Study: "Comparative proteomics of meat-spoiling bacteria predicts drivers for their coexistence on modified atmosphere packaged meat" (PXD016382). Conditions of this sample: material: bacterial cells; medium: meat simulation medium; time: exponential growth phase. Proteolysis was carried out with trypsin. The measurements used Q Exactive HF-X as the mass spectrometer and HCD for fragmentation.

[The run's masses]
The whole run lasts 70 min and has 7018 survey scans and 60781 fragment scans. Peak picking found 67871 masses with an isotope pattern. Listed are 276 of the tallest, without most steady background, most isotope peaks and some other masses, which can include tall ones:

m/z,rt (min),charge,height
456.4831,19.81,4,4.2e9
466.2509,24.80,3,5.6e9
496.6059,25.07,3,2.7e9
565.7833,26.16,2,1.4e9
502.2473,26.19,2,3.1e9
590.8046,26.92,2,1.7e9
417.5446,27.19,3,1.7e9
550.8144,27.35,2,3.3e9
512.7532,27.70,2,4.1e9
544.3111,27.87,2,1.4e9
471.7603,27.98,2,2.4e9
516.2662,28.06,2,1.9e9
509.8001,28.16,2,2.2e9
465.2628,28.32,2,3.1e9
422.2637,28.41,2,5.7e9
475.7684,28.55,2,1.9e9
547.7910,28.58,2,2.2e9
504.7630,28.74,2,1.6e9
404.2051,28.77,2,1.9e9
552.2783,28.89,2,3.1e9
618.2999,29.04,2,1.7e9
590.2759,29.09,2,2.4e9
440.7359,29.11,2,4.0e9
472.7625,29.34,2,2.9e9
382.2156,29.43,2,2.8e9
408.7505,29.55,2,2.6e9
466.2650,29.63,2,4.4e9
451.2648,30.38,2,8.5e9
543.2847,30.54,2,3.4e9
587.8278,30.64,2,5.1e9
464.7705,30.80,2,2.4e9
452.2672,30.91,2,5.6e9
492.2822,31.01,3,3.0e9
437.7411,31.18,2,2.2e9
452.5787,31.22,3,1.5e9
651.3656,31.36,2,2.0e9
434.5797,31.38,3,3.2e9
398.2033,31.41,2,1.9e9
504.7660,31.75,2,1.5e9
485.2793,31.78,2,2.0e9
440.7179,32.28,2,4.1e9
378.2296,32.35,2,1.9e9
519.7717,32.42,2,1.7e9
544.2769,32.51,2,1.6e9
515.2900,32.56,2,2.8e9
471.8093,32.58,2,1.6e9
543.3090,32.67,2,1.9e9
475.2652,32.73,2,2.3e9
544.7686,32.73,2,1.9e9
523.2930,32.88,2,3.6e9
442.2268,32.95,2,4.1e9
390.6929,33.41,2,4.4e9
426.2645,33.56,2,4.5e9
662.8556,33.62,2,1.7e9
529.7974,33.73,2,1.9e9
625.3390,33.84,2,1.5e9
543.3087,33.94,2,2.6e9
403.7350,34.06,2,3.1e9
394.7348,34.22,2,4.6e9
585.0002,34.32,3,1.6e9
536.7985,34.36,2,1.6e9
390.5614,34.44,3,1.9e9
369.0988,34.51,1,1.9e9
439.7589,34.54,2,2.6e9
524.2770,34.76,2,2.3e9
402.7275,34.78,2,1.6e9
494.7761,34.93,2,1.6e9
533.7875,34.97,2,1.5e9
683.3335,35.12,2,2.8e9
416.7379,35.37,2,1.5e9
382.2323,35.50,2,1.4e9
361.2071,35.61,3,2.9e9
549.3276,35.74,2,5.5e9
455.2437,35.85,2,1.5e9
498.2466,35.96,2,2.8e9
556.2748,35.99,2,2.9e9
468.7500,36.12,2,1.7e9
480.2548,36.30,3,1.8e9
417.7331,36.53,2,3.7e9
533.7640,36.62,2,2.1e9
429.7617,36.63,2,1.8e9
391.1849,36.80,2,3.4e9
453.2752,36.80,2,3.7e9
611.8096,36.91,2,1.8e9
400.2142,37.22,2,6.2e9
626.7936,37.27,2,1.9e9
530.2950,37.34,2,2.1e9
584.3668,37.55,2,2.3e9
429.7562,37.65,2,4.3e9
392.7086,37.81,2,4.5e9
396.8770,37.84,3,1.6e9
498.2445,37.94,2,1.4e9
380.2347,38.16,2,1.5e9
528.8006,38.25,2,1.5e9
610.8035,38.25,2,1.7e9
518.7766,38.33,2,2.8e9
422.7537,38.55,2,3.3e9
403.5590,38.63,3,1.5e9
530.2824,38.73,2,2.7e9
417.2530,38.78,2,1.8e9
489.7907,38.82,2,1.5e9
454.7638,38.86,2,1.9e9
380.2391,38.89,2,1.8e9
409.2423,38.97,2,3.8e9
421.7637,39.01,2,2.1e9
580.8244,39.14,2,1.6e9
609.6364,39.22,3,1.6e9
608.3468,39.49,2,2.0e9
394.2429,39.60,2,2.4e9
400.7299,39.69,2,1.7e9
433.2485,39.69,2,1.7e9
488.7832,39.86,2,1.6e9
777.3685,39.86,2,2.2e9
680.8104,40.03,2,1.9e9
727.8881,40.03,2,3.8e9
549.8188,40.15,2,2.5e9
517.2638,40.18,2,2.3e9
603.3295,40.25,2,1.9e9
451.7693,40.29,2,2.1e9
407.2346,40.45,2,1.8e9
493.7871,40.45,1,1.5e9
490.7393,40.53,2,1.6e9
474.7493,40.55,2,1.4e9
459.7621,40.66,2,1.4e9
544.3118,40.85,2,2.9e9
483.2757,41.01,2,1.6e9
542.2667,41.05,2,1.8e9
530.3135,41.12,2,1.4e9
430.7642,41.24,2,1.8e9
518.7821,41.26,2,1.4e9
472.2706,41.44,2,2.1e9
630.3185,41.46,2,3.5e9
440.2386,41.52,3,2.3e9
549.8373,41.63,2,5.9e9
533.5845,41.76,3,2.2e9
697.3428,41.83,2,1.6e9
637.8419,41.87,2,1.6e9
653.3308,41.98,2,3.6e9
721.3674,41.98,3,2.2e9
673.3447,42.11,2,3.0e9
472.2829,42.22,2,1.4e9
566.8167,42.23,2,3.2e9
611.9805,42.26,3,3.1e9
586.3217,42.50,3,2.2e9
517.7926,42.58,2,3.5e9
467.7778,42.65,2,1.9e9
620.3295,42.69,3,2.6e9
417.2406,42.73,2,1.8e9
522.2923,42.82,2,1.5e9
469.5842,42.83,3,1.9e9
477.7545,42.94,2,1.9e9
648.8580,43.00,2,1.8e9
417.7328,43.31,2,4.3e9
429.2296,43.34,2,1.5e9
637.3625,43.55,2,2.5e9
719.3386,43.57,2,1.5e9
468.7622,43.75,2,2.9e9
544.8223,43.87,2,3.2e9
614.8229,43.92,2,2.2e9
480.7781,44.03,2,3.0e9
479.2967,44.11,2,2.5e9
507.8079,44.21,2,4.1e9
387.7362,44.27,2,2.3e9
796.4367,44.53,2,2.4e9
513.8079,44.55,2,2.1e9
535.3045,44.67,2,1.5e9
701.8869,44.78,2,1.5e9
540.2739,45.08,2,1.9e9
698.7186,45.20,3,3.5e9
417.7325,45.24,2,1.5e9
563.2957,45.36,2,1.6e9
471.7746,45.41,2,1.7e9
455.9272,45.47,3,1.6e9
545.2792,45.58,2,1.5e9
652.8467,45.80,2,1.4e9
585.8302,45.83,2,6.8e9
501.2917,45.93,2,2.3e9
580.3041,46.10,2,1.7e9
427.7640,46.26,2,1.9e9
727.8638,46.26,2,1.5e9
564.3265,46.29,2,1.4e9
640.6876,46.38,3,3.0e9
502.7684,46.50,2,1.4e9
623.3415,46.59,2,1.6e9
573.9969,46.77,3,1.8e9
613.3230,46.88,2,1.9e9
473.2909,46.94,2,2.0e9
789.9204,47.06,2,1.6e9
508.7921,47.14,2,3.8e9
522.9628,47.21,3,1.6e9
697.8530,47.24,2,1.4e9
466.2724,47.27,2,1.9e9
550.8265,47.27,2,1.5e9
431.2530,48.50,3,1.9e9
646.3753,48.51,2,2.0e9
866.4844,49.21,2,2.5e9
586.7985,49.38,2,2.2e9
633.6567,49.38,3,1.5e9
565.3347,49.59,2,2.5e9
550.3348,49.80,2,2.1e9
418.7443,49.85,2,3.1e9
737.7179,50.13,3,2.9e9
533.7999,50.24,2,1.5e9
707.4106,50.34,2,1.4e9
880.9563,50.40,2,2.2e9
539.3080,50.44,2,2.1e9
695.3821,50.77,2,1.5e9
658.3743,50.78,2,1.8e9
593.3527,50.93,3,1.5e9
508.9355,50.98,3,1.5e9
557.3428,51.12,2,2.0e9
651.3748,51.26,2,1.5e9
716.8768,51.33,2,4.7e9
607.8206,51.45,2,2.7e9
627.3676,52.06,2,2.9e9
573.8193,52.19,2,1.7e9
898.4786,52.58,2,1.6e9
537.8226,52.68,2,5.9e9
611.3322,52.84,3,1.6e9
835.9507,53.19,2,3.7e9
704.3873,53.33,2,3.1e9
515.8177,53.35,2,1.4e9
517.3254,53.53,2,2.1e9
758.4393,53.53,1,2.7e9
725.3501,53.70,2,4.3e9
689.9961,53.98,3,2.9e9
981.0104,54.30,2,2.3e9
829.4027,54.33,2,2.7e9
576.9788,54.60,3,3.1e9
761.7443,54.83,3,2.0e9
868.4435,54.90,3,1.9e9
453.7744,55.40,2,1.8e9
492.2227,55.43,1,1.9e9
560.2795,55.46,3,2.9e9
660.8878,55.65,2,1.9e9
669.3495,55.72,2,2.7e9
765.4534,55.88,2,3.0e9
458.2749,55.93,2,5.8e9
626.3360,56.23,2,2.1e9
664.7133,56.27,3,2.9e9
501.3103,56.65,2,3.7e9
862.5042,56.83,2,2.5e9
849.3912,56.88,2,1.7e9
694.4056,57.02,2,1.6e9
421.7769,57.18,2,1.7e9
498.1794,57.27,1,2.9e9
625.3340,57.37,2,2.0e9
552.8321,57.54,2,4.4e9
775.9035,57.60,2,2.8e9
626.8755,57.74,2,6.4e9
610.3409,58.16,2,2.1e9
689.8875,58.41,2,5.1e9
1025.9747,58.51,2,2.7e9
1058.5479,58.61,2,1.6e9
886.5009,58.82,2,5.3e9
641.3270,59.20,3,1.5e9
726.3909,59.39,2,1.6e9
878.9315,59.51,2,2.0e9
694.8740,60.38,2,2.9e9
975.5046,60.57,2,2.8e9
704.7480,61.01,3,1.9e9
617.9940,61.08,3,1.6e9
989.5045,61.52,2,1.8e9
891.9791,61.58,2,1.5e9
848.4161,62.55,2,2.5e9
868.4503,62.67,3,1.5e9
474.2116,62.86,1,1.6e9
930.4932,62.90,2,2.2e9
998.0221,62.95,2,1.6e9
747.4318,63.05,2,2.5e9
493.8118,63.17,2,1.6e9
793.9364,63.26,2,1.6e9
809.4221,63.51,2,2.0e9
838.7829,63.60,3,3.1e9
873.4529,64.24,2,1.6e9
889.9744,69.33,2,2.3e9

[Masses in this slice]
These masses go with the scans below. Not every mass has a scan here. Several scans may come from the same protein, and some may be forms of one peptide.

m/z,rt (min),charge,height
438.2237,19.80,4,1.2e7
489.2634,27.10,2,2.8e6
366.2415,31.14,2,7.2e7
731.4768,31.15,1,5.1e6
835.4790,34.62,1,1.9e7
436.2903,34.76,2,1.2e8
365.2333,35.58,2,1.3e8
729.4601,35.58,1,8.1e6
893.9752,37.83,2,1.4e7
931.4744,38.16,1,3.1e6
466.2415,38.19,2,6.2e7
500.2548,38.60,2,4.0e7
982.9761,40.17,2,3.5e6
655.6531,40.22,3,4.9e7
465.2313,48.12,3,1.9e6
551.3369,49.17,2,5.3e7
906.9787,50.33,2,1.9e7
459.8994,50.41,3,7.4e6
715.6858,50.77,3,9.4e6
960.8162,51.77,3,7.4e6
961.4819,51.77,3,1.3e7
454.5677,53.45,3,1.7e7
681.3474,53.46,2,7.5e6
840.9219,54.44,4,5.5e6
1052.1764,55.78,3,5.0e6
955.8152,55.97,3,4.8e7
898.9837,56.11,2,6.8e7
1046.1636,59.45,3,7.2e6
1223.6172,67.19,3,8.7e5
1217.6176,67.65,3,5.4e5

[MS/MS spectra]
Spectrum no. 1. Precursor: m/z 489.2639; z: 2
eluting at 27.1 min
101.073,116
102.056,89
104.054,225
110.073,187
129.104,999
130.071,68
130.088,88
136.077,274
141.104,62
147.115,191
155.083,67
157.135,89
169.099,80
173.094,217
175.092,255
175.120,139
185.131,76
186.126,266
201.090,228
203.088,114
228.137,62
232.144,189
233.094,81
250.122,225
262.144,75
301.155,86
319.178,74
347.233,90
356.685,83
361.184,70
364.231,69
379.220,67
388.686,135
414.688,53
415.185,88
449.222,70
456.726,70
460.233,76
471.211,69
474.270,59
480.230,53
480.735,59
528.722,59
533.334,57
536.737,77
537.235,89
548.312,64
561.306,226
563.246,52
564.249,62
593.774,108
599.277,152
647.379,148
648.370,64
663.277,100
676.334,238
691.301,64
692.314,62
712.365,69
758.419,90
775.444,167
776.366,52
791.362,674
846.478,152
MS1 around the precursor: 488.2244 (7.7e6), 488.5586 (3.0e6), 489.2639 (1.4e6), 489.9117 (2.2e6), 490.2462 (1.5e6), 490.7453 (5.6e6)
Ion assignments:
101.073: imm(Q)
104.054: imm(M)
129.104: y1-H2O
130.088: y1-NH3
147.115: y1
175.092: a2
203.088: b2
347.233: y3
379.220: y7-H2O^2
533.334: y5
647.379: y6
758.419: y7-NH3
775.444: y7
846.478: y8
First choice: MAQNSVTVK
Probability correct: 0.99
Protein: HPr kinase/phosphorylase (hprK, A0AB35FYP4)

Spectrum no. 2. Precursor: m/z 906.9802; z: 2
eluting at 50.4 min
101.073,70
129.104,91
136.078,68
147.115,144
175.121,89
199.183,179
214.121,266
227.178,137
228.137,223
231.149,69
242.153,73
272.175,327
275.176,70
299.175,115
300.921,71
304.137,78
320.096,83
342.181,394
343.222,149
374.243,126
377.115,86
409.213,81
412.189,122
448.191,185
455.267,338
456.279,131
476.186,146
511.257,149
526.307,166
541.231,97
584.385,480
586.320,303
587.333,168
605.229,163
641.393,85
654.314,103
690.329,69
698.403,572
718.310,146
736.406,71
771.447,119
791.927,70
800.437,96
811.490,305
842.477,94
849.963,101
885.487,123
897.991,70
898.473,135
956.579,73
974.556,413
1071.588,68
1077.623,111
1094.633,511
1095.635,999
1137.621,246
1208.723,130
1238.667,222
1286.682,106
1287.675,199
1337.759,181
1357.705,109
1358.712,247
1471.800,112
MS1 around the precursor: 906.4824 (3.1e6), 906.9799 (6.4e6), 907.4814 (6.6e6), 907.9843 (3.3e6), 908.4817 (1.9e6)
Ion assignments:
101.073: imm(Q)
136.078: imm(Y)
175.121: y1
199.183: a2
227.178: b2
228.137: int(LGG)
272.175: y2
299.175: int(GQL)
698.403: y7
811.490: y8
898.473: parent-NH3^2
974.556: y9
1137.621: y10
1238.667: y11
First choice: ILSNM(ox)TYYLGGQLAPR
Probability correct: 0.99
Protein: HPr kinase/phosphorylase (hprK, A0AB35FYP4)
Probable second peptide in the scan: GDM(ox)GVEIPAENVPLVQK (2+), giving y1 147.115, y2 275.176, b3 320.096, y3 374.243, b4 377.115, b5 476.186, y5 584.385, b6 605.229, y10 1094.633

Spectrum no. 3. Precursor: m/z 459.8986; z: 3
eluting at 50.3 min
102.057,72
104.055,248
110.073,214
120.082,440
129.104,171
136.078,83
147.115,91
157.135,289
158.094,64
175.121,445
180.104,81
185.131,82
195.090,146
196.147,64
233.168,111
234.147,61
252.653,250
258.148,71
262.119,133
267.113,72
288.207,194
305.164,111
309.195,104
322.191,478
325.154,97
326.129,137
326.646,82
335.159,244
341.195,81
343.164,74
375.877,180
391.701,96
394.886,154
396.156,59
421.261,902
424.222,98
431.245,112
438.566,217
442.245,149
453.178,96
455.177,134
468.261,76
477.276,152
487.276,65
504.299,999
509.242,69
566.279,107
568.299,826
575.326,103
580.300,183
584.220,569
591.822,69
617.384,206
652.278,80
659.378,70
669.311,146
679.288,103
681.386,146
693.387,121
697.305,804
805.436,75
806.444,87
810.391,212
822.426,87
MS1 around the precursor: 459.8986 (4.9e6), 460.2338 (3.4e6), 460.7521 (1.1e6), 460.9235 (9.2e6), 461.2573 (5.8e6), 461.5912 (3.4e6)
Ion assignments:
102.057: imm(E)
104.055: imm(M)
110.073: imm(H)
120.082: imm(F)
158.094: y1-NH3
175.121: y1
195.090: int(GH)
267.113: int(HE)
305.164: y2-NH3
309.195: y5-CH4SO^2
322.191: y2
326.129: b3
341.195: y5^2
396.156: int(HEE)
421.261: y3
438.566: parent-CH4SO^3
453.178: int(GHEE)
455.177: b4
504.299: y4-CH4SO
509.242: int(HEEL)
568.299: y4
584.220: b5
617.384: y5-CH4SO
669.311: a6
679.288: b6-H2O
681.386: y5
697.305: b6
810.391: b7
First choice: MGHEELLM(ox)VFR
Probability correct: 0.99
Protein: HPr kinase/phosphorylase (hprK, A0AB35FYP4)

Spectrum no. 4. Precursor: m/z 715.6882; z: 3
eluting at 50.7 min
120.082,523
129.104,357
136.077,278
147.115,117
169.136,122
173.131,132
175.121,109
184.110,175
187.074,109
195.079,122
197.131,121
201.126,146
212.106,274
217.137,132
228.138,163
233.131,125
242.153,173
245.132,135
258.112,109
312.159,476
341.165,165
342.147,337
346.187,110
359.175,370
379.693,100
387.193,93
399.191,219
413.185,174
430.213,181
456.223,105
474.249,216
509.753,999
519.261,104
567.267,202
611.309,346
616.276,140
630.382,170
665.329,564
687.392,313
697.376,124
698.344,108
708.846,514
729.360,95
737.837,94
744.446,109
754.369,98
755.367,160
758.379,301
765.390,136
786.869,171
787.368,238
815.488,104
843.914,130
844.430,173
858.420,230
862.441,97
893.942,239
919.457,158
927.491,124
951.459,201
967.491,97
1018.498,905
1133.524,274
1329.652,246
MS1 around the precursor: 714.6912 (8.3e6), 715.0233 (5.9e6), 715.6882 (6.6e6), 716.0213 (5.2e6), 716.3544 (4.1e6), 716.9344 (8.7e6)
Ion assignments:
120.082: imm(F)
136.077: imm(Y)
169.136: int(PV-CO)
173.131: int(IS-CO)
175.121: y1
184.110: a2
187.074: int(GE)
195.079: b2-NH3
197.131: int(PV)
201.126: int(IS)
212.106: b2
217.137: int(PF-CO)
245.132: int(PF)
258.112: int(AGE)
312.159: int(PVD)
341.165: b3-H2O
342.147: b3-NH3
346.187: y3
359.175: b3
379.693: y6^2
387.193: int(GEIS)
399.191: int(SPVD)
413.185: b4-NH3
430.213: b4
474.249: y4
509.753: y8^2
567.267: y9^2
611.309: y5
616.276: b6
665.329: y11^2
708.846: y12^2
729.360: b7
758.379: y6
765.390: y13^2
858.420: y15^2
893.942: y16^2
1018.498: y8
1133.524: y9
1329.652: y11
First choice: NPFAGEISPVDPYFHQNGR
Probability correct: 0.99
Protein: Beta-ketoacyl-[acyl-carrier-protein] synthase III (fabH, A0AB35FXL7)

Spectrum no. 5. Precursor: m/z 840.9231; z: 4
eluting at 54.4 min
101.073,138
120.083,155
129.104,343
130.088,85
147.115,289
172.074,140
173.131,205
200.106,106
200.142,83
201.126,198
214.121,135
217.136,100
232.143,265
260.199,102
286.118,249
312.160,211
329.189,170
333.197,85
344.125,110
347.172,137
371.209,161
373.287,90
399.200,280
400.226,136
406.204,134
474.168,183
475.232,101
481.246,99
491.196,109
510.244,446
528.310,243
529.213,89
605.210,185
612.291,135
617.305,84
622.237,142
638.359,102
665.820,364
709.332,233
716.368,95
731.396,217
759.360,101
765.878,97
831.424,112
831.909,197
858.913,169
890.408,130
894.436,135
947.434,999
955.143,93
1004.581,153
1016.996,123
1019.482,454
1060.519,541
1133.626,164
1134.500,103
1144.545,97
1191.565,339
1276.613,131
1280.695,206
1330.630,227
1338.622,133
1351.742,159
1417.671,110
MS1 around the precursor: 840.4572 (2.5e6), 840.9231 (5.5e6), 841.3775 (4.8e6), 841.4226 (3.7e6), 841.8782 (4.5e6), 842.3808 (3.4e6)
Ion assignments:
101.073: imm(Q)
120.083: imm(F)
232.143: y2
312.160: int(PVD)
347.172: y3
475.232: y4
481.246: b5-H2O
510.244: y8^2
612.291: y5
665.820: y11^2
709.332: y12^2
759.360: y6
765.878: y13^2
858.913: y15^2
894.436: y16^2
1019.482: y8
1134.500: y9
1330.630: y11
1417.671: y12
First choice: GDNLVAGQFANKNPFAGEISPVDPYFHQN(deam)GR
Probability correct: 0.90
Protein: Beta-ketoacyl-[acyl-carrier-protein] synthase III (fabH, A0AB35FXL7)

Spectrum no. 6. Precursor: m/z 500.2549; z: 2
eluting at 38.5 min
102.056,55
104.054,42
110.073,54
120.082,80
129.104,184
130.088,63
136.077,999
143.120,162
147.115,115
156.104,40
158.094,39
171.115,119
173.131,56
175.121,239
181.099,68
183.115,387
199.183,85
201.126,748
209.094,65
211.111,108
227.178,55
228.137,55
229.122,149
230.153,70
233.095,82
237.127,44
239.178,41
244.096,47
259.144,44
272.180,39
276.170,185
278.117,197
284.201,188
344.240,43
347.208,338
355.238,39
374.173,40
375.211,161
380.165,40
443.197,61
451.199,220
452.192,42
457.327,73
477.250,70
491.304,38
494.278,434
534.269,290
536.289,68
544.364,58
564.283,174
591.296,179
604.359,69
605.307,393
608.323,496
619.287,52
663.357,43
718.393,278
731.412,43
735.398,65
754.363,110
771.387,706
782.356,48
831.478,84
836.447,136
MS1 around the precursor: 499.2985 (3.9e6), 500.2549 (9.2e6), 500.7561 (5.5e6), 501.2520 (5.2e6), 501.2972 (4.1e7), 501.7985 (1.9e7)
Ion assignments:
102.056: a1
120.082: imm(F)
136.077: imm(Y)
158.094: y1-NH3
175.121: y1
201.126: a2
211.111: b2-H2O
229.122: b2
259.144: y2-NH3
276.170: y2
278.117: int(YN)
347.208: y3
374.173: b3-H2O
477.250: y4-NH3
494.278: y4
591.296: y5-NH3
608.323: y5
754.363: y6-NH3
771.387: y6
First choice: EVYNFATR
Probability correct: 0.99
Protein: Beta-ketoacyl-[acyl-carrier-protein] synthase III (fabH, A0AB35FXL7)

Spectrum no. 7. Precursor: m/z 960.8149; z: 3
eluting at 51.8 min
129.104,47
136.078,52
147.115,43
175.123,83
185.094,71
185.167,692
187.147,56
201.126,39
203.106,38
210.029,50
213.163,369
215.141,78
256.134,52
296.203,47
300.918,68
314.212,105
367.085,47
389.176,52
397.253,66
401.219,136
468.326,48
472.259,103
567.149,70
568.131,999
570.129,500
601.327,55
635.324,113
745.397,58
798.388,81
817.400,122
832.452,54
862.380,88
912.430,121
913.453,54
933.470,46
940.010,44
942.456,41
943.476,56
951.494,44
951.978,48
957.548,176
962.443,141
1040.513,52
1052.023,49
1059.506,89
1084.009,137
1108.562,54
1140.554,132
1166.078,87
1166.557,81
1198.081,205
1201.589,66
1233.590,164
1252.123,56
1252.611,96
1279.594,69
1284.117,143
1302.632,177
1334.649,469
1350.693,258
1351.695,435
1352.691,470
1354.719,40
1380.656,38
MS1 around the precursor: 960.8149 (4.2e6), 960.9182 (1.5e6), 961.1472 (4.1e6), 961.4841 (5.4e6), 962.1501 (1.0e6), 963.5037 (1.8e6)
Ion assignments:
136.078: imm(Y)
175.123: y1
185.167: a2
213.163: b2
296.203: b3-H2O
314.212: b3
397.253: b4-H2O
401.219: y3
472.259: y4
601.327: b6
635.324: y5
798.388: y6
912.430: y7
957.548: b9
962.443: y16^2
1059.506: y8
1084.009: y18^2
1108.562: y19-CH4SO^2
1140.554: y19^2
1166.078: y20-CH4SO^2
1198.081: y20^2
1201.589: y21-CH4SO^2
1233.590: y21^2
1279.594: y10
1284.117: y22^2
1302.632: y23-CH4SO^2
1334.649: y23^2
1380.656: y11
First choice: VITTADISRPGLEM(ox)TGYFNYYAPER
Probability correct: 0.99
Protein: HPr kinase/phosphorylase (hprK, A0AB35FYP4)

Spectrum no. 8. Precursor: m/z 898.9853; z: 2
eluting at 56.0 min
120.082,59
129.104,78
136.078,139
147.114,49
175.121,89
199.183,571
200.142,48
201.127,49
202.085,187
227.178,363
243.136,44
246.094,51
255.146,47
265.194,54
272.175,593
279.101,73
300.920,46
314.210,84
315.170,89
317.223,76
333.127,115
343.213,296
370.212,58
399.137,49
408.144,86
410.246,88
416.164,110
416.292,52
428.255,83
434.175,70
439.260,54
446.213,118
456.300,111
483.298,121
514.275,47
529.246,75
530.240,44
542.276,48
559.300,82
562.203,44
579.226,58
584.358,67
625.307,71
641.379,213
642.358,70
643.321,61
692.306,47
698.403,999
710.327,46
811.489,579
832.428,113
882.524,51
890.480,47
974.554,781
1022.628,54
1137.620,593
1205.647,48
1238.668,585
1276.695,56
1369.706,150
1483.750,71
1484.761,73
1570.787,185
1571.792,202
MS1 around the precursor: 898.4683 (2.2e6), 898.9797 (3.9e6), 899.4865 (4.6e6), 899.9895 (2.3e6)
Relative to scan 2, the neutral mass is about 15.99 Da lighter. The peaks in common include scan 2's b2, y1, y2, y7, y8, y9, y10 and y11.
Ion assignments:
136.078: imm(Y)
175.121: y1
199.183: a2
201.127: int(LS)
202.085: int(SN)
227.178: b2
246.094: int(NM)
255.146: y2-NH3
272.175: y2
314.210: b3
315.170: int(LSN)
333.127: int(SNM)
343.213: y3
370.212: int(GQLA)
410.246: b4-H2O
428.255: b4
434.175: int(SNMT)
446.213: int(LSNM)
456.300: y4
542.276: b5-NH3
559.300: b5
584.358: y5
641.379: y6
643.321: b6-NH3
698.403: y7
811.489: y8
974.554: y9
1137.620: y10
1238.668: y11
1369.706: y12
1483.750: y13
1484.761: y13 13C
1570.787: y14
1571.792: y14 13C
First choice: ILSNMTYYLGGQLAPR
Probability correct: 0.99
Protein: HPr kinase/phosphorylase (hprK, A0AB35FYP4)

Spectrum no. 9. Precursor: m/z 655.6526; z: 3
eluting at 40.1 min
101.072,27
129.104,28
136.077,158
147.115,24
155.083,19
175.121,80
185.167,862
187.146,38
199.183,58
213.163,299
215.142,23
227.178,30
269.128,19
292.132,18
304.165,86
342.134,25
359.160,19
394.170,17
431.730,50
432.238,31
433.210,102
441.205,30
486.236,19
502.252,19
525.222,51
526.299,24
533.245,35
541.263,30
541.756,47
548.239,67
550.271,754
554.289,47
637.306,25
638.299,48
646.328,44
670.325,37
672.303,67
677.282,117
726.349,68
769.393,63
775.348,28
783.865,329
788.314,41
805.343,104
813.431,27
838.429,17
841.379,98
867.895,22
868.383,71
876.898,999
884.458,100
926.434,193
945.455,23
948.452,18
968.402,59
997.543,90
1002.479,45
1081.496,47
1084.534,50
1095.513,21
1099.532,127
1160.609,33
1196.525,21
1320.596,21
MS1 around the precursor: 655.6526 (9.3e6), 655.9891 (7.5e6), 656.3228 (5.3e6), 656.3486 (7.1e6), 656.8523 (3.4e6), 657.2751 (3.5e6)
Ion assignments:
101.072: imm(Q)
136.077: imm(Y)
175.121: y1
185.167: a2
213.163: b2
292.132: int(YQ)
304.165: y2
394.170: y6-H2O^2
433.210: y3
486.236: int(DDRV)
548.239: y4
677.282: y5
726.349: y11^2
775.348: y12-NH3^2
783.865: y12^2
788.314: y6-NH3
805.343: y6
841.379: y13^2
867.895: y14-H2O^2
868.383: y14-NH3^2
876.898: y14^2
884.458: b8
926.434: y15^2
968.402: y7
997.543: b9
1081.496: y8
1160.609: b10
1196.525: y9
First choice: LVADDRVDIYQEDEER
Probability correct: 0.99
Protein: HPr kinase/phosphorylase (hprK, A0AB35FYP4)

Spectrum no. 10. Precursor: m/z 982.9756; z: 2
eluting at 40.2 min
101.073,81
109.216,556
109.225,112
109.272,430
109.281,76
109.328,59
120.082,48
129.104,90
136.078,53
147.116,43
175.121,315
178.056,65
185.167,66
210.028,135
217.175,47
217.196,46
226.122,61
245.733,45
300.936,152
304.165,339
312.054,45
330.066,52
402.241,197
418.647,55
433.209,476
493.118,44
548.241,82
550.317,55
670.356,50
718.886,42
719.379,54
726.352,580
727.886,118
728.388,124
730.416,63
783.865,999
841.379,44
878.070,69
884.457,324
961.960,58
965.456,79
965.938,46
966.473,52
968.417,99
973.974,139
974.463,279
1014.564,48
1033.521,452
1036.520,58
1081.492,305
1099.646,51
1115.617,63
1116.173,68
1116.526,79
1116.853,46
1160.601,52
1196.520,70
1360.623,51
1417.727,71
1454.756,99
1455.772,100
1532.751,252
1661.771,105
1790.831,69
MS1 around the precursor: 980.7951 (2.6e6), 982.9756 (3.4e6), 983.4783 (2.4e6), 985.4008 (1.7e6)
Same neutral mass as scan 9, at another charge and at about the same time. The peaks in common include scan 9's y2, y3, y4, y8, y9, y11^2, y12^2 and y13^2.
Ion assignments:
101.073: imm(Q)
136.078: imm(Y)
175.121: y1
185.167: a2
304.165: y2
433.209: y3
548.241: y4
670.356: b6
726.352: y11^2
783.865: y12^2
841.379: y13^2
884.457: b8
973.974: parent-H2O^2
974.463: parent-NH3^2
1081.492: y8
1160.601: b10
1196.520: y9
1532.751: b13
1661.771: b14
1790.831: b15
First choice: LVADDRVDIYQEDEER
Probability correct: 0.99
Protein: HPr kinase/phosphorylase (hprK, A0AB35FYP4)

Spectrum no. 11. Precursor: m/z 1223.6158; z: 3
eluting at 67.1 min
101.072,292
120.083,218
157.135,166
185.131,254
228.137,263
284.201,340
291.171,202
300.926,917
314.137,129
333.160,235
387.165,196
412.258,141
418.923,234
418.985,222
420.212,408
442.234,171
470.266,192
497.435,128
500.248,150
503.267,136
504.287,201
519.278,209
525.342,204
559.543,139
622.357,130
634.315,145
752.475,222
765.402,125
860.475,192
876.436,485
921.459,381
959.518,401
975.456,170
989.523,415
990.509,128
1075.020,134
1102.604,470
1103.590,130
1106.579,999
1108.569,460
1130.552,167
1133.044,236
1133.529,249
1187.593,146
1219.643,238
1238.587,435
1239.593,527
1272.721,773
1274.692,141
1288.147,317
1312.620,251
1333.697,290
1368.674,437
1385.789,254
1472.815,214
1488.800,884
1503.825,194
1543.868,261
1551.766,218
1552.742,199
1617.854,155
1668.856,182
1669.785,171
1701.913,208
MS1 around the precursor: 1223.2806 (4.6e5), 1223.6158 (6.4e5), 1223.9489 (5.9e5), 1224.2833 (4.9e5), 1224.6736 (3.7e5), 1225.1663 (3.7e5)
Ion assignments:
101.072: imm(Q)
120.083: imm(F)
284.201: int(IGL)
291.171: y3
314.137: int(PTD)
333.160: b3
420.212: y4
442.234: int(PTDK)
519.278: y5
876.436: y8
921.459: b8
989.523: y9
1102.604: y10
1272.721: y12
1385.789: y13
1472.815: y14
1543.868: y15
1701.913: y17
First choice: FGQPTDKFPTNM(ox)AQN(deam)GNTSAASIGLLLDELVESGK as its M+1 isotope
Probability correct: 0.65
Also possible: FGQPTDKFPTN(deam)M(ox)AQNGNTSAASIGLLLDELVESGK as its M+1 isotope, 0.10; FGQPTDKFPTNM(ox)AQNGN(deam)TSAASIGLLLDELVESGK as its M+1 isotope, 0.10; something else, 0.15
Protein: Beta-ketoacyl-[acyl-carrier-protein] synthase III (fabH, A0AB35FXL7), if the peptide is right

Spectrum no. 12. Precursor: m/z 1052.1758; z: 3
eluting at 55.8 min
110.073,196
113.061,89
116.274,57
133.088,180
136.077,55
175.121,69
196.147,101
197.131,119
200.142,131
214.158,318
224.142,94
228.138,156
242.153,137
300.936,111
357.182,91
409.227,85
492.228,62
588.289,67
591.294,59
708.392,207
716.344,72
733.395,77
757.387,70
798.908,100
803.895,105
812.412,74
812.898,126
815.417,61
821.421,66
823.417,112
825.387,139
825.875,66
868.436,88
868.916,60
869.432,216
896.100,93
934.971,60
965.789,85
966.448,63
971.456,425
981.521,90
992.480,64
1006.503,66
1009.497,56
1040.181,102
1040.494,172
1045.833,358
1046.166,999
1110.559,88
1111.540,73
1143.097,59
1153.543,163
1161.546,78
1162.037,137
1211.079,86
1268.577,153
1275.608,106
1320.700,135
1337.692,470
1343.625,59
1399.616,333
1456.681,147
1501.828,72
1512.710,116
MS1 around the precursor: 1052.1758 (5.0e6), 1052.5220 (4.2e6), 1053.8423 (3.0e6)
Ion assignments:
110.073: imm(H)
175.121: y1
200.142: int(QV-CO)
214.158: a2
224.142: b2-H2O
228.138: int(QV)
242.153: b2
409.227: y3
492.228: int(PEHQ)
588.289: b10^2
591.294: int(PEHQV)
708.392: y5
716.344: b6-NH3
812.412: b14-H2O^2
812.898: b14-NH3^2
815.417: b7-NH3
821.421: b14^2
823.417: y6
825.387: y13^2
868.916: y14^2
869.432: b15-NH3^2
934.971: b16-NH3^2
971.456: y24^3
992.480: b17-NH3^2
1045.833: parent-H2O^3
1046.166: parent-NH3^3
1153.543: y9
1161.546: y19^2
1211.079: y20^2
1268.577: y10
1343.625: y22^2
1399.616: y11
1456.681: y24^2
1512.710: y12
First choice: QLPEHQVTNQELSHIMDTNDDWIFSR as its M+1 isotope
Probability correct: 0.99
Protein: Beta-ketoacyl-[acyl-carrier-protein] synthase III (fabH, A0AB35FXL7)

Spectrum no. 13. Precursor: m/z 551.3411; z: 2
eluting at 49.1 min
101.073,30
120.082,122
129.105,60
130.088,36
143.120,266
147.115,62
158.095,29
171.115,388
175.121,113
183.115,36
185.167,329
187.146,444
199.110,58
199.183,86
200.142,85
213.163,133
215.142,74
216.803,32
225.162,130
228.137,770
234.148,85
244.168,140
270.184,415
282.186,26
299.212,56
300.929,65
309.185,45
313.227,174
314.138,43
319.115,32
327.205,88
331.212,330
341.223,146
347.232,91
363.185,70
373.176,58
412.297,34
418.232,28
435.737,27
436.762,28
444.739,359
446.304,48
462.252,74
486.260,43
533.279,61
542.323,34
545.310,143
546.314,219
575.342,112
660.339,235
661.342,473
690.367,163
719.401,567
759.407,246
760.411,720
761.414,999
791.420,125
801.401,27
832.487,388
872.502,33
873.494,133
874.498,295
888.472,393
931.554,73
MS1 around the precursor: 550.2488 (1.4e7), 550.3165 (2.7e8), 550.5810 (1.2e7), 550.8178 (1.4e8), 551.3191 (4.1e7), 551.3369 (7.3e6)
Ion assignments:
129.105: y1-H2O
130.088: y1-NH3
143.120: a2
147.115: y1
171.115: b2
234.148: y2
270.184: b3
347.232: y3
373.176: int(GSEV)
446.304: y4
575.342: y5
719.401: y7
832.487: y8
931.554: y9
First choice: GLVIGSEVLSK
Probability correct: 0.90
Protein: Beta-ketoacyl-[acyl-carrier-protein] synthase III (fabH, A0AB35FXL7)
Probable second peptide in the scan: TIPTDLVGMR (2+), giving y1 175.121, b2 215.142, y3 363.185, y4 462.252, y6 690.367, y7 791.420, y8 888.472

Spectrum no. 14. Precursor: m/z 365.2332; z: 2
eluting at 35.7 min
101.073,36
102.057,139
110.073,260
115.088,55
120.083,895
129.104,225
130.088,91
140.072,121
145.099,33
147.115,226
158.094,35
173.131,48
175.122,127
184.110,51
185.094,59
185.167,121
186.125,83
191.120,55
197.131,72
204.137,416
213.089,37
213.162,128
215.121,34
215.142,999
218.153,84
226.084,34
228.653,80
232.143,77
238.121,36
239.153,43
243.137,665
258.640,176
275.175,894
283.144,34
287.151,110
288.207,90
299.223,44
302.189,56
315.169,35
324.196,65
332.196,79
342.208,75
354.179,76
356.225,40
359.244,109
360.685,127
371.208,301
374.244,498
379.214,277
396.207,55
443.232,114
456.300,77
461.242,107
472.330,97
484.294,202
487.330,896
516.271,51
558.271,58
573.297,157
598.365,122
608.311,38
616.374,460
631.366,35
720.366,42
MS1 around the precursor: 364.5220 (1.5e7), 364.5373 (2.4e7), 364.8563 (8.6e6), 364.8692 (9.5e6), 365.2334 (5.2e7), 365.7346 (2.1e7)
Ion assignments:
102.057: imm(E)
129.104: y1-H2O
130.088: y1-NH3
147.115: y1
185.167: int(IV-CO)
186.125: y2-H2O
204.137: y2
213.162: int(IV)
215.142: a2
243.137: b2
275.175: y3
324.196: int(EIV-H2O)
342.208: int(EIV)
356.225: b3
374.244: y4
487.330: y5
598.365: y6-H2O
616.374: y6
First choice: LEIVAGK
Probability correct: 0.99
Protein: HPr kinase/phosphorylase (hprK, A0AB35FYP4)
Probable second peptide in the scan: QTAAFGHFGR (3+), giving y1 175.122, y2 232.143, y3 379.214, y4 516.271, y5 573.297, y6 720.366

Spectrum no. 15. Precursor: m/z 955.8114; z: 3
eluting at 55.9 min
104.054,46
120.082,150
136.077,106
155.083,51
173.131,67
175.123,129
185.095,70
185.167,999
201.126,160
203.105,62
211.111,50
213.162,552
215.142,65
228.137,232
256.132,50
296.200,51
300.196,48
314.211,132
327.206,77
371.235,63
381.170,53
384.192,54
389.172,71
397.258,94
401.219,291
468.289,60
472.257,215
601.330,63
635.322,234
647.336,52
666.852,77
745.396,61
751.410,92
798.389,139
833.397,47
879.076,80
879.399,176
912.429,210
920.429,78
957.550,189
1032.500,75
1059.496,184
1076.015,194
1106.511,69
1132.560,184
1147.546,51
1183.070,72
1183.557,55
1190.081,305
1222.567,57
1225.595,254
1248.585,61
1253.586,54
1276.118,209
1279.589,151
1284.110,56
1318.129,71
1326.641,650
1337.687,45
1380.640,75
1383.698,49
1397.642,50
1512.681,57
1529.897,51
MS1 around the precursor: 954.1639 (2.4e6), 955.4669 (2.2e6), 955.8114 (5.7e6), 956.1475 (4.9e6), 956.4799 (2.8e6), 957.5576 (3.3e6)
Ion assignments:
104.054: imm(M)
120.082: imm(F)
136.077: imm(Y)
155.083: int(PG)
173.131: int(IS-CO)
175.123: y1
185.095: int(TT-H2O)
185.167: a2
201.126: int(IS)
203.105: int(TT)
213.162: b2
215.142: int(IT)
296.200: b3-H2O
314.211: b3
384.192: y3-NH3
389.172: int(TTAD)
401.219: y3
468.289: b5-H2O
472.257: y4
601.330: b6
635.322: y5
798.389: y6
912.429: y7
957.550: b9
1032.500: y17^2
1059.496: y8
1076.015: y18^2
1132.560: y19^2
1190.081: y20^2
1222.567: y9
1225.595: y21^2
1276.118: y22^2
1279.589: y10
1318.129: y23-NH3^2
1326.641: y23^2
1380.640: y11
First choice: VITTADISRPGLEMTGYFNYYAPER as its M+1 isotope
Probability correct: 0.99
Protein: HPr kinase/phosphorylase (hprK, A0AB35FYP4)

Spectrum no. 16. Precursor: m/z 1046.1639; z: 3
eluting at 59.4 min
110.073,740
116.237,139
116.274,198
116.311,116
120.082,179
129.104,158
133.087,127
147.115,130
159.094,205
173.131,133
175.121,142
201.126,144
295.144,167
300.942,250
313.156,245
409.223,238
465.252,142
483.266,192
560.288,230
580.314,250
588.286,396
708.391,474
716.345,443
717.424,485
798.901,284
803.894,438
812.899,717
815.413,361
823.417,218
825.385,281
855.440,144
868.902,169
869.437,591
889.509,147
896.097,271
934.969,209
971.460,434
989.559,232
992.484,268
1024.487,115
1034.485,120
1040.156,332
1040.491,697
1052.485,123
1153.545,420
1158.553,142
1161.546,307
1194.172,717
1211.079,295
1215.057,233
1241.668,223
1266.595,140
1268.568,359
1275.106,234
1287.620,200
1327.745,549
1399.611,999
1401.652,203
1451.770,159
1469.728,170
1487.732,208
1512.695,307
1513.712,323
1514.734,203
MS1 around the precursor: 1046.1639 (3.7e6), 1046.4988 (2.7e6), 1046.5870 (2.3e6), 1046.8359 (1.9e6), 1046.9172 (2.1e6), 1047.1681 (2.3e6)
Ion assignments:
110.073: imm(H)
120.082: imm(F)
159.094: imm(W)
173.131: int(VT-CO)
175.121: y1
201.126: int(VT)
409.223: y3
560.288: a5
588.286: b5
708.391: y5
716.345: b6
803.894: b14-H2O^2
812.899: b14^2
815.413: b7
823.417: y6
825.385: y13^2
868.902: y14^2
869.437: b15^2
934.969: b16^2
971.460: y24^3
992.484: b17^2
1034.485: y8-H2O
1040.156: parent-H2O^3
1040.491: parent-NH3^3
1052.485: y8
1153.545: y9
1158.553: b10
1161.546: y19^2
1211.079: y20^2
1215.057: b21^2
1266.595: y21-NH3^2
1268.568: y10
1275.106: y21^2
1287.620: b11
1399.611: y11
1469.728: b13-H2O
1487.732: b13
1512.695: y12
First choice: (pyro)-QLPEHQVTNQELSHIMDTNDDWIFSR
Probability correct: 0.99
Protein: Beta-ketoacyl-[acyl-carrier-protein] synthase III (fabH, A0AB35FXL7)

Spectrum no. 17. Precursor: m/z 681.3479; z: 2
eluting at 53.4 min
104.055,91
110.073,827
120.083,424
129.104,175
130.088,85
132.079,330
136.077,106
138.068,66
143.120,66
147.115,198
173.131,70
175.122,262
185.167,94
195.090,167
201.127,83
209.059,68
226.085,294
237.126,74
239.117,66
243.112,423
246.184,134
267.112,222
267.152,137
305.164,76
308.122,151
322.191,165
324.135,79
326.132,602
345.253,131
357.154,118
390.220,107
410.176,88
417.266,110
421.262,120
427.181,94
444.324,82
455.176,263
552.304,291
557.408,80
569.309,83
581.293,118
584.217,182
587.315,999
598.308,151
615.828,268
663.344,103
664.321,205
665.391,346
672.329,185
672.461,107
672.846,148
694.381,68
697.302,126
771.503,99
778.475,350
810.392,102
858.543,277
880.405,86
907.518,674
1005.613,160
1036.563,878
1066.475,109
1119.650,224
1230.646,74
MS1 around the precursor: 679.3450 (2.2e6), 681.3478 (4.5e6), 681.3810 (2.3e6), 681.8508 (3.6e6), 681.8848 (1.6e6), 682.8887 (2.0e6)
Against scan 3, this peptide measures about 15.99 Da lighter. Recurring here: that scan's b3, b4, b5, b6, b7, y1, y2 and y3. Shifted by that mass: scan 3's y4 to 552.304, y5 to 665.391.
Ion assignments:
104.055: imm(M)
110.073: imm(H)
120.083: imm(F)
175.122: y1
195.090: int(GH)
239.117: int(HE-CO)
267.112: int(HE)
305.164: y2-NH3
308.122: b3-H2O
322.191: y2
324.135: int(GHE)
326.132: b3
421.262: y3
427.181: a4
455.176: b4
552.304: y4
584.217: b5
587.315: y9^2
615.828: y10^2
665.391: y5
697.302: b6
778.475: y6
810.392: b7
907.518: y7
1036.563: y8
1230.646: y10
First choice: MGHEELLMVFR
Probability correct: 0.99
Protein: HPr kinase/phosphorylase (hprK, A0AB35FYP4)
Probable second peptide in the scan: NQNFSVDLVVVK (2+), giving y1 147.115, b2 243.112, y2 246.184, y3 345.253, b3 357.154, y4 444.324, y5 557.408, y7 771.503, y8 858.543, y9 1005.613, y10 1119.650

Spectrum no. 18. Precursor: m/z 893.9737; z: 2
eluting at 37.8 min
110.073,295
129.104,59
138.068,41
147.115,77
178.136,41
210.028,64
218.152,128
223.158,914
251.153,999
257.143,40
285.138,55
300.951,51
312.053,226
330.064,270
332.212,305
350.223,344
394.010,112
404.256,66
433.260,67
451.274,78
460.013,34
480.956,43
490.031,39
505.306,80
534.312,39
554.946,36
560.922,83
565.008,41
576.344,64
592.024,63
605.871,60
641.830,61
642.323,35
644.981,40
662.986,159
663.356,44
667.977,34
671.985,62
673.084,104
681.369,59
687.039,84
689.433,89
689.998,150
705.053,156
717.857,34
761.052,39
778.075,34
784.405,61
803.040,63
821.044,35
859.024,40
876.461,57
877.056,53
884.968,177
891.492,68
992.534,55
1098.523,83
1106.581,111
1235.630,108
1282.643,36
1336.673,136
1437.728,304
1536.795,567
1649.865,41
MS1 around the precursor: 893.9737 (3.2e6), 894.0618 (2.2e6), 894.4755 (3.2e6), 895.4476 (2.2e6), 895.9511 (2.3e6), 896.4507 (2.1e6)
Ion assignments:
110.073: imm(H)
129.104: y1-H2O
147.115: y1
218.152: y2
223.158: a2
251.153: b2
332.212: b3-H2O
350.223: b3
404.256: y4
433.260: b4-H2O
451.274: b4
505.306: y5
534.312: b5-H2O
576.344: y6
641.830: b12^2
663.356: b6-H2O
681.369: b6
689.433: y7
884.968: parent-H2O^2
891.492: y9
992.534: y10
1098.523: b10
1106.581: y11
1235.630: y12
1282.643: b12
1336.673: y13
1437.728: y14
1536.795: y15
1649.865: y16
First choice: HIVTTENTSDLATSVAK
Probability correct: 0.99
Protein: Beta-ketoacyl-[acyl-carrier-protein] synthase III (fabH, A0AB35FXL7)

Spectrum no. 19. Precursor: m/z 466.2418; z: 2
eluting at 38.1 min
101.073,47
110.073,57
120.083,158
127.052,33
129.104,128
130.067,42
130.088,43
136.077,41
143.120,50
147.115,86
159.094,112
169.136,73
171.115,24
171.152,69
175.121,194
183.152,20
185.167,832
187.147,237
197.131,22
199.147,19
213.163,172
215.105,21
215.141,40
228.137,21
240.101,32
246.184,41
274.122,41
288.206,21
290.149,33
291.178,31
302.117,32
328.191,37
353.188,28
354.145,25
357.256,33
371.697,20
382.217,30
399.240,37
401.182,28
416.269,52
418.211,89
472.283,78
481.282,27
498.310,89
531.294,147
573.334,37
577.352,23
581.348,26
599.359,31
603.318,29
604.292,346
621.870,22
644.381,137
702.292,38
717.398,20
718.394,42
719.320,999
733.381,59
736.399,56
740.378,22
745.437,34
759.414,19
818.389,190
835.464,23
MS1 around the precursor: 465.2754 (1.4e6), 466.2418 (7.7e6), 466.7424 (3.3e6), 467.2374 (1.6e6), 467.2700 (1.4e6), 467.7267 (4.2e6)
Ion assignments:
101.073: imm(Q)
159.094: imm(W)
175.121: y1
185.167: a2
213.163: b2
215.105: int(VD)
274.122: int(DW-CO)
290.149: y2
302.117: int(DW)
328.191: b3
401.182: y3-NH3
418.211: y3
604.292: y4
702.292: y5-NH3
719.320: y5
818.389: y6
First choice: LVDWQDR
Probability correct: 0.99
Protein: Beta-ketoacyl-[acyl-carrier-protein] synthase III (fabH, A0AB35FXL7)

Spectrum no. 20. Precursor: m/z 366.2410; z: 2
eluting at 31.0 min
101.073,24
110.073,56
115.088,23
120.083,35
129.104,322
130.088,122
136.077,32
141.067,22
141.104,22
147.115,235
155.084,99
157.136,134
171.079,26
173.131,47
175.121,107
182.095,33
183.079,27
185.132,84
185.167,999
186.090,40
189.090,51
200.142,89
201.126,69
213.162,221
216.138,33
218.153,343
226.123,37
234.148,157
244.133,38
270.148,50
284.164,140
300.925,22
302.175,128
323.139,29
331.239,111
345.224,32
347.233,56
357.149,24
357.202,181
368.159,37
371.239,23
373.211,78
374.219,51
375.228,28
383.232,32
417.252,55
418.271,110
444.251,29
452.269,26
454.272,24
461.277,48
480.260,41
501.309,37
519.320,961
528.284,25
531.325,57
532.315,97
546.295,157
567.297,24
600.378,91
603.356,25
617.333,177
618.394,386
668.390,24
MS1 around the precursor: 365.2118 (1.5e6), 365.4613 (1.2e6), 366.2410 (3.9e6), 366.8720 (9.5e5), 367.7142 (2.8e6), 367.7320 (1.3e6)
Ion assignments:
129.104: y1-H2O
130.088: y1-NH3
147.115: y1
157.136: int(IA-CO)
171.079: int(TS-H2O)
185.132: int(IA)
185.167: a2
189.090: int(TS)
200.142: y2-H2O
201.126: y2-NH3
213.162: b2
218.153: y2
284.164: int(TSI-H2O)
302.175: int(TSI)
331.239: y3
373.211: int(TSIA)
383.232: b4-H2O
418.271: y4
501.309: y5-H2O
519.320: y5
600.378: y6-H2O
618.394: y6
First choice: IVTSIAK
Probability correct: 0.99
Protein: Beta-ketoacyl-[acyl-carrier-protein] synthase III (fabH, A0AB35FXL7)

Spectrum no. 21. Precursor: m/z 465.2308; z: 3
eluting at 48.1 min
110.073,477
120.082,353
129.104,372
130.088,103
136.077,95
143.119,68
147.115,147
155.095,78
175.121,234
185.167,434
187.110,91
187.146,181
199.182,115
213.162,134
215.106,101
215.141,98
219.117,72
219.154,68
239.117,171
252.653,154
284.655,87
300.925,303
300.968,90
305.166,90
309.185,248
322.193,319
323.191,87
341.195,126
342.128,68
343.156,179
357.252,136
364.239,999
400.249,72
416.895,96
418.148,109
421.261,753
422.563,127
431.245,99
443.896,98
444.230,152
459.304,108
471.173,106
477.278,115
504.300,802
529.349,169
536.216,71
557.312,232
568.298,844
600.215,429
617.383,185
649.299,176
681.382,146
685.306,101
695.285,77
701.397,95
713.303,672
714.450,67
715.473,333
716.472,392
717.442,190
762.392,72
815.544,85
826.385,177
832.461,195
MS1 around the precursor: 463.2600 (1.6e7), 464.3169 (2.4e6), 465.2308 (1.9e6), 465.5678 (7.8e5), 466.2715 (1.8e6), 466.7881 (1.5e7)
Against scan 3, the neutral mass is about 16.00 Da heavier. Shared peaks include scan 3's y1, y2, y3, y4, y5 and y5^2. Shifted by that mass: scan 3's b3 to 342.128, b4 to 471.173, b5 to 600.215, b6 to 713.303, b7 to 826.385.
Ion assignments:
110.073: imm(H)
120.082: imm(F)
175.121: y1
252.653: y4-CH4SO^2
284.655: y4^2
305.166: y2-NH3
322.193: y2
341.195: y5^2
342.128: b3
421.261: y3
443.896: parent-CH4SO^3
444.230: parent-CH4SO^3 13C
471.173: b4
504.300: y4-CH4SO
536.216: b5-CH4SO
568.298: y4
600.215: b5
617.383: y5-CH4SO
649.299: b6-CH4SO
681.382: y5
685.306: a6
695.285: b6-H2O
713.303: b6
762.392: b7-CH4SO
826.385: b7
First choice: M(ox)GHEELLM(ox)VFR
Probability correct: 0.99
Protein: HPr kinase/phosphorylase (hprK, A0AB35FYP4)

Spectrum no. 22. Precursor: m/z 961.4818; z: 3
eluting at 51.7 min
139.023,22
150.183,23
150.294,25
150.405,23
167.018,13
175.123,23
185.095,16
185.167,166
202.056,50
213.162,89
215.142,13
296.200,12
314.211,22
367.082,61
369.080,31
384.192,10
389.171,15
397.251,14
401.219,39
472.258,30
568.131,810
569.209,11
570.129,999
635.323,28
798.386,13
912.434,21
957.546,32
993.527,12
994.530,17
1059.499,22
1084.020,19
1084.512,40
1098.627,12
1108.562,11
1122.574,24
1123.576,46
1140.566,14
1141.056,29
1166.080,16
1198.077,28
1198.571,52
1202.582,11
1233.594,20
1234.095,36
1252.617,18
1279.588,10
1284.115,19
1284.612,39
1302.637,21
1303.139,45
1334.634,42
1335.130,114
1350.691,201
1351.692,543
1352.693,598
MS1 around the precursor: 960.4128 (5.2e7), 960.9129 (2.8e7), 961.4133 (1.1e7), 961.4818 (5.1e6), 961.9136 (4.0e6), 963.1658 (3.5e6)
Ion assignments:
175.123: y1
185.167: a2
213.162: b2
296.200: b3-H2O
314.211: b3
384.192: y3-NH3
397.251: b4-H2O
401.219: y3
472.258: y4
635.323: y5
798.386: y6
912.434: y7
957.546: b9
1059.499: y8
1084.020: y18^2
1084.512: y18^2 13C
1108.562: y19-CH4SO^2
1140.566: y19^2
1198.077: y20^2
1198.571: y20^2 13C
1233.594: y21^2
1234.095: y21^2 13C
1279.588: y10
1284.115: y22^2
1284.612: y22^2 13C
1302.637: y23-CH4SO^2
1303.139: y23-CH4SO^2 13C
1334.634: y23^2
1335.130: y23^2 13C
First choice: VITTADISRPGLEM(ox)TGYFNYYAPER as its M+2 isotope
Probability correct: 0.75
Also possible: VITTADISRP(ox)GLEMTGYFNYYAPER as its M+2 isotope, 0.15
Protein: HPr kinase/phosphorylase (hprK, A0AB35FYP4)

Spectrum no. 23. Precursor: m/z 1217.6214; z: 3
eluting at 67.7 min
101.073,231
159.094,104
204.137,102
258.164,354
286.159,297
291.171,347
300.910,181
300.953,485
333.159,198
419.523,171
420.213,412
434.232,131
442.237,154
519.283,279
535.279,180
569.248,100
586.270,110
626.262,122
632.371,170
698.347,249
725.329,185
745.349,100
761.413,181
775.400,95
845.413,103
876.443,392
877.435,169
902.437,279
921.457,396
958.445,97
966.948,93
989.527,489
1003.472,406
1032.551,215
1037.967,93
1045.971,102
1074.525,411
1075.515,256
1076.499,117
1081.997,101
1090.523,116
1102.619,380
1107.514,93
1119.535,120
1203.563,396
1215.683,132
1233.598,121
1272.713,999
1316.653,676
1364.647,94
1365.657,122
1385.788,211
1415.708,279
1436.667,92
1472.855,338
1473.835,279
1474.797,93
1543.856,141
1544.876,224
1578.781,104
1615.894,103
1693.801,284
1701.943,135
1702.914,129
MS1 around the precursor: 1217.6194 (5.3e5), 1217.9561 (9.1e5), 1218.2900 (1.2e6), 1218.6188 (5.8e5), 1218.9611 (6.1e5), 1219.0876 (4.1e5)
Ion assignments:
101.073: imm(Q)
204.137: y2
291.171: y3
333.159: b3
420.213: y4
442.237: int(PTDK)
519.283: y5
632.371: y6
761.413: y7
876.443: y8
921.457: b8
966.948: b18-NH3^2
989.527: y9
1045.971: b20-NH3^2
1102.619: y10
1119.535: b10
1215.683: y11
1233.598: b11
1272.713: y12
1364.647: b12
1365.657: b12 13C
1385.788: y13
1472.855: y14
1543.856: y15
1701.943: y17
First choice: FGQPTDKFPTNMAQNGNTSAASIGLLLDELVESGK
Probability correct: 0.99
Protein: Beta-ketoacyl-[acyl-carrier-protein] synthase III (fabH, A0AB35FXL7)
Probable second peptide in the scan: WVANDGVDYVLEATGFYTSAEK (2+), giving b2 286.159, y4 434.232, y5 535.279, b5 586.270, y6 698.347, y7 845.413, y8 902.437, y10 1074.525, y11 1203.563, y12 1316.653, y14 1578.781, y15 1693.801

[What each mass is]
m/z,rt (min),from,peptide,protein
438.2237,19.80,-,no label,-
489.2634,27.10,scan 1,MAQNSVTVK,hprK
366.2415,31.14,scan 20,IVTSIAK,fabH
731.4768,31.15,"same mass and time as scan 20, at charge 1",IVTSIAK,fabH
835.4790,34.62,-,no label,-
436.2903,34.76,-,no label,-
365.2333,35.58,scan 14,LEIVAGK,hprK
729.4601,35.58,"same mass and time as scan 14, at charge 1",LEIVAGK,hprK
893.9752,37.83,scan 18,HIVTTENTSDLATSVAK,fabH
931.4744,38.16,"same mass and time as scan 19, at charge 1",LVDWQDR,fabH
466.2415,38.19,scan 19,LVDWQDR,fabH
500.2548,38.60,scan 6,EVYNFATR,fabH
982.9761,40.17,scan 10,LVADDRVDIYQEDEER,hprK
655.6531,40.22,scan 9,LVADDRVDIYQEDEER,hprK
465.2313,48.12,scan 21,M(ox)GHEELLM(ox)VFR,hprK
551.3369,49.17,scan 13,GLVIGSEVLSK,fabH
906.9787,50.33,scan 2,ILSNM(ox)TYYLGGQLAPR,hprK
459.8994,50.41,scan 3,MGHEELLM(ox)VFR,hprK
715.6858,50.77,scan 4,NPFAGEISPVDPYFHQNGR,fabH
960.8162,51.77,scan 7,VITTADISRPGLEM(ox)TGYFNYYAPER,hprK
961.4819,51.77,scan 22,VITTADISRPGLEM(ox)TGYFNYYAPER as its M+2 isotope (site uncertain),hprK
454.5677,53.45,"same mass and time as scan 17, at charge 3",MGHEELLMVFR,hprK
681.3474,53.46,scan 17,MGHEELLMVFR,hprK
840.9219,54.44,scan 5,GDNLVAGQFANKNPFAGEISPVDPYFHQN(deam)GR,fabH
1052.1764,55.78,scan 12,QLPEHQVTNQELSHIMDTNDDWIFSR as its M+1 isotope,fabH
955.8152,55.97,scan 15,VITTADISRPGLEMTGYFNYYAPER as its M+1 isotope,hprK
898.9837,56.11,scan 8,ILSNMTYYLGGQLAPR,hprK
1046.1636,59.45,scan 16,(pyro)-QLPEHQVTNQELSHIMDTNDDWIFSR,fabH
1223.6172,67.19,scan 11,FGQPTDKFPTNM(ox)AQN(deam)GNTSAASIGLLLDELVESGK as its M+1 isotope (uncertain),"fabH, if the peptide is right"
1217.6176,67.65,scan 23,FGQPTDKFPTNMAQNGNTSAASIGLLLDELVESGK,fabH

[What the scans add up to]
- Scans 1, 2, 3, 7, 8, 9, 10, 14, 15, 17, 21 and 22: 6 peptides of HPr kinase/phosphorylase (hprK, A0AB35FYP4). These scans cover residues 1-9, 17-23, 29-53, 68-78, 121-136 and 176-191 of its 320 residues.
- Scans 4, 5, 6, 12, 13, 16, 18, 19, 20 and 23: 9 peptides of Beta-ketoacyl-[acyl-carrier-protein] synthase III (fabH, A0AB35FXL7). These scans cover residues 12-37, 44-60, 133-150, 186-224, 256-262 and 264-298 of its 323 residues. Scan 11 may belong here too.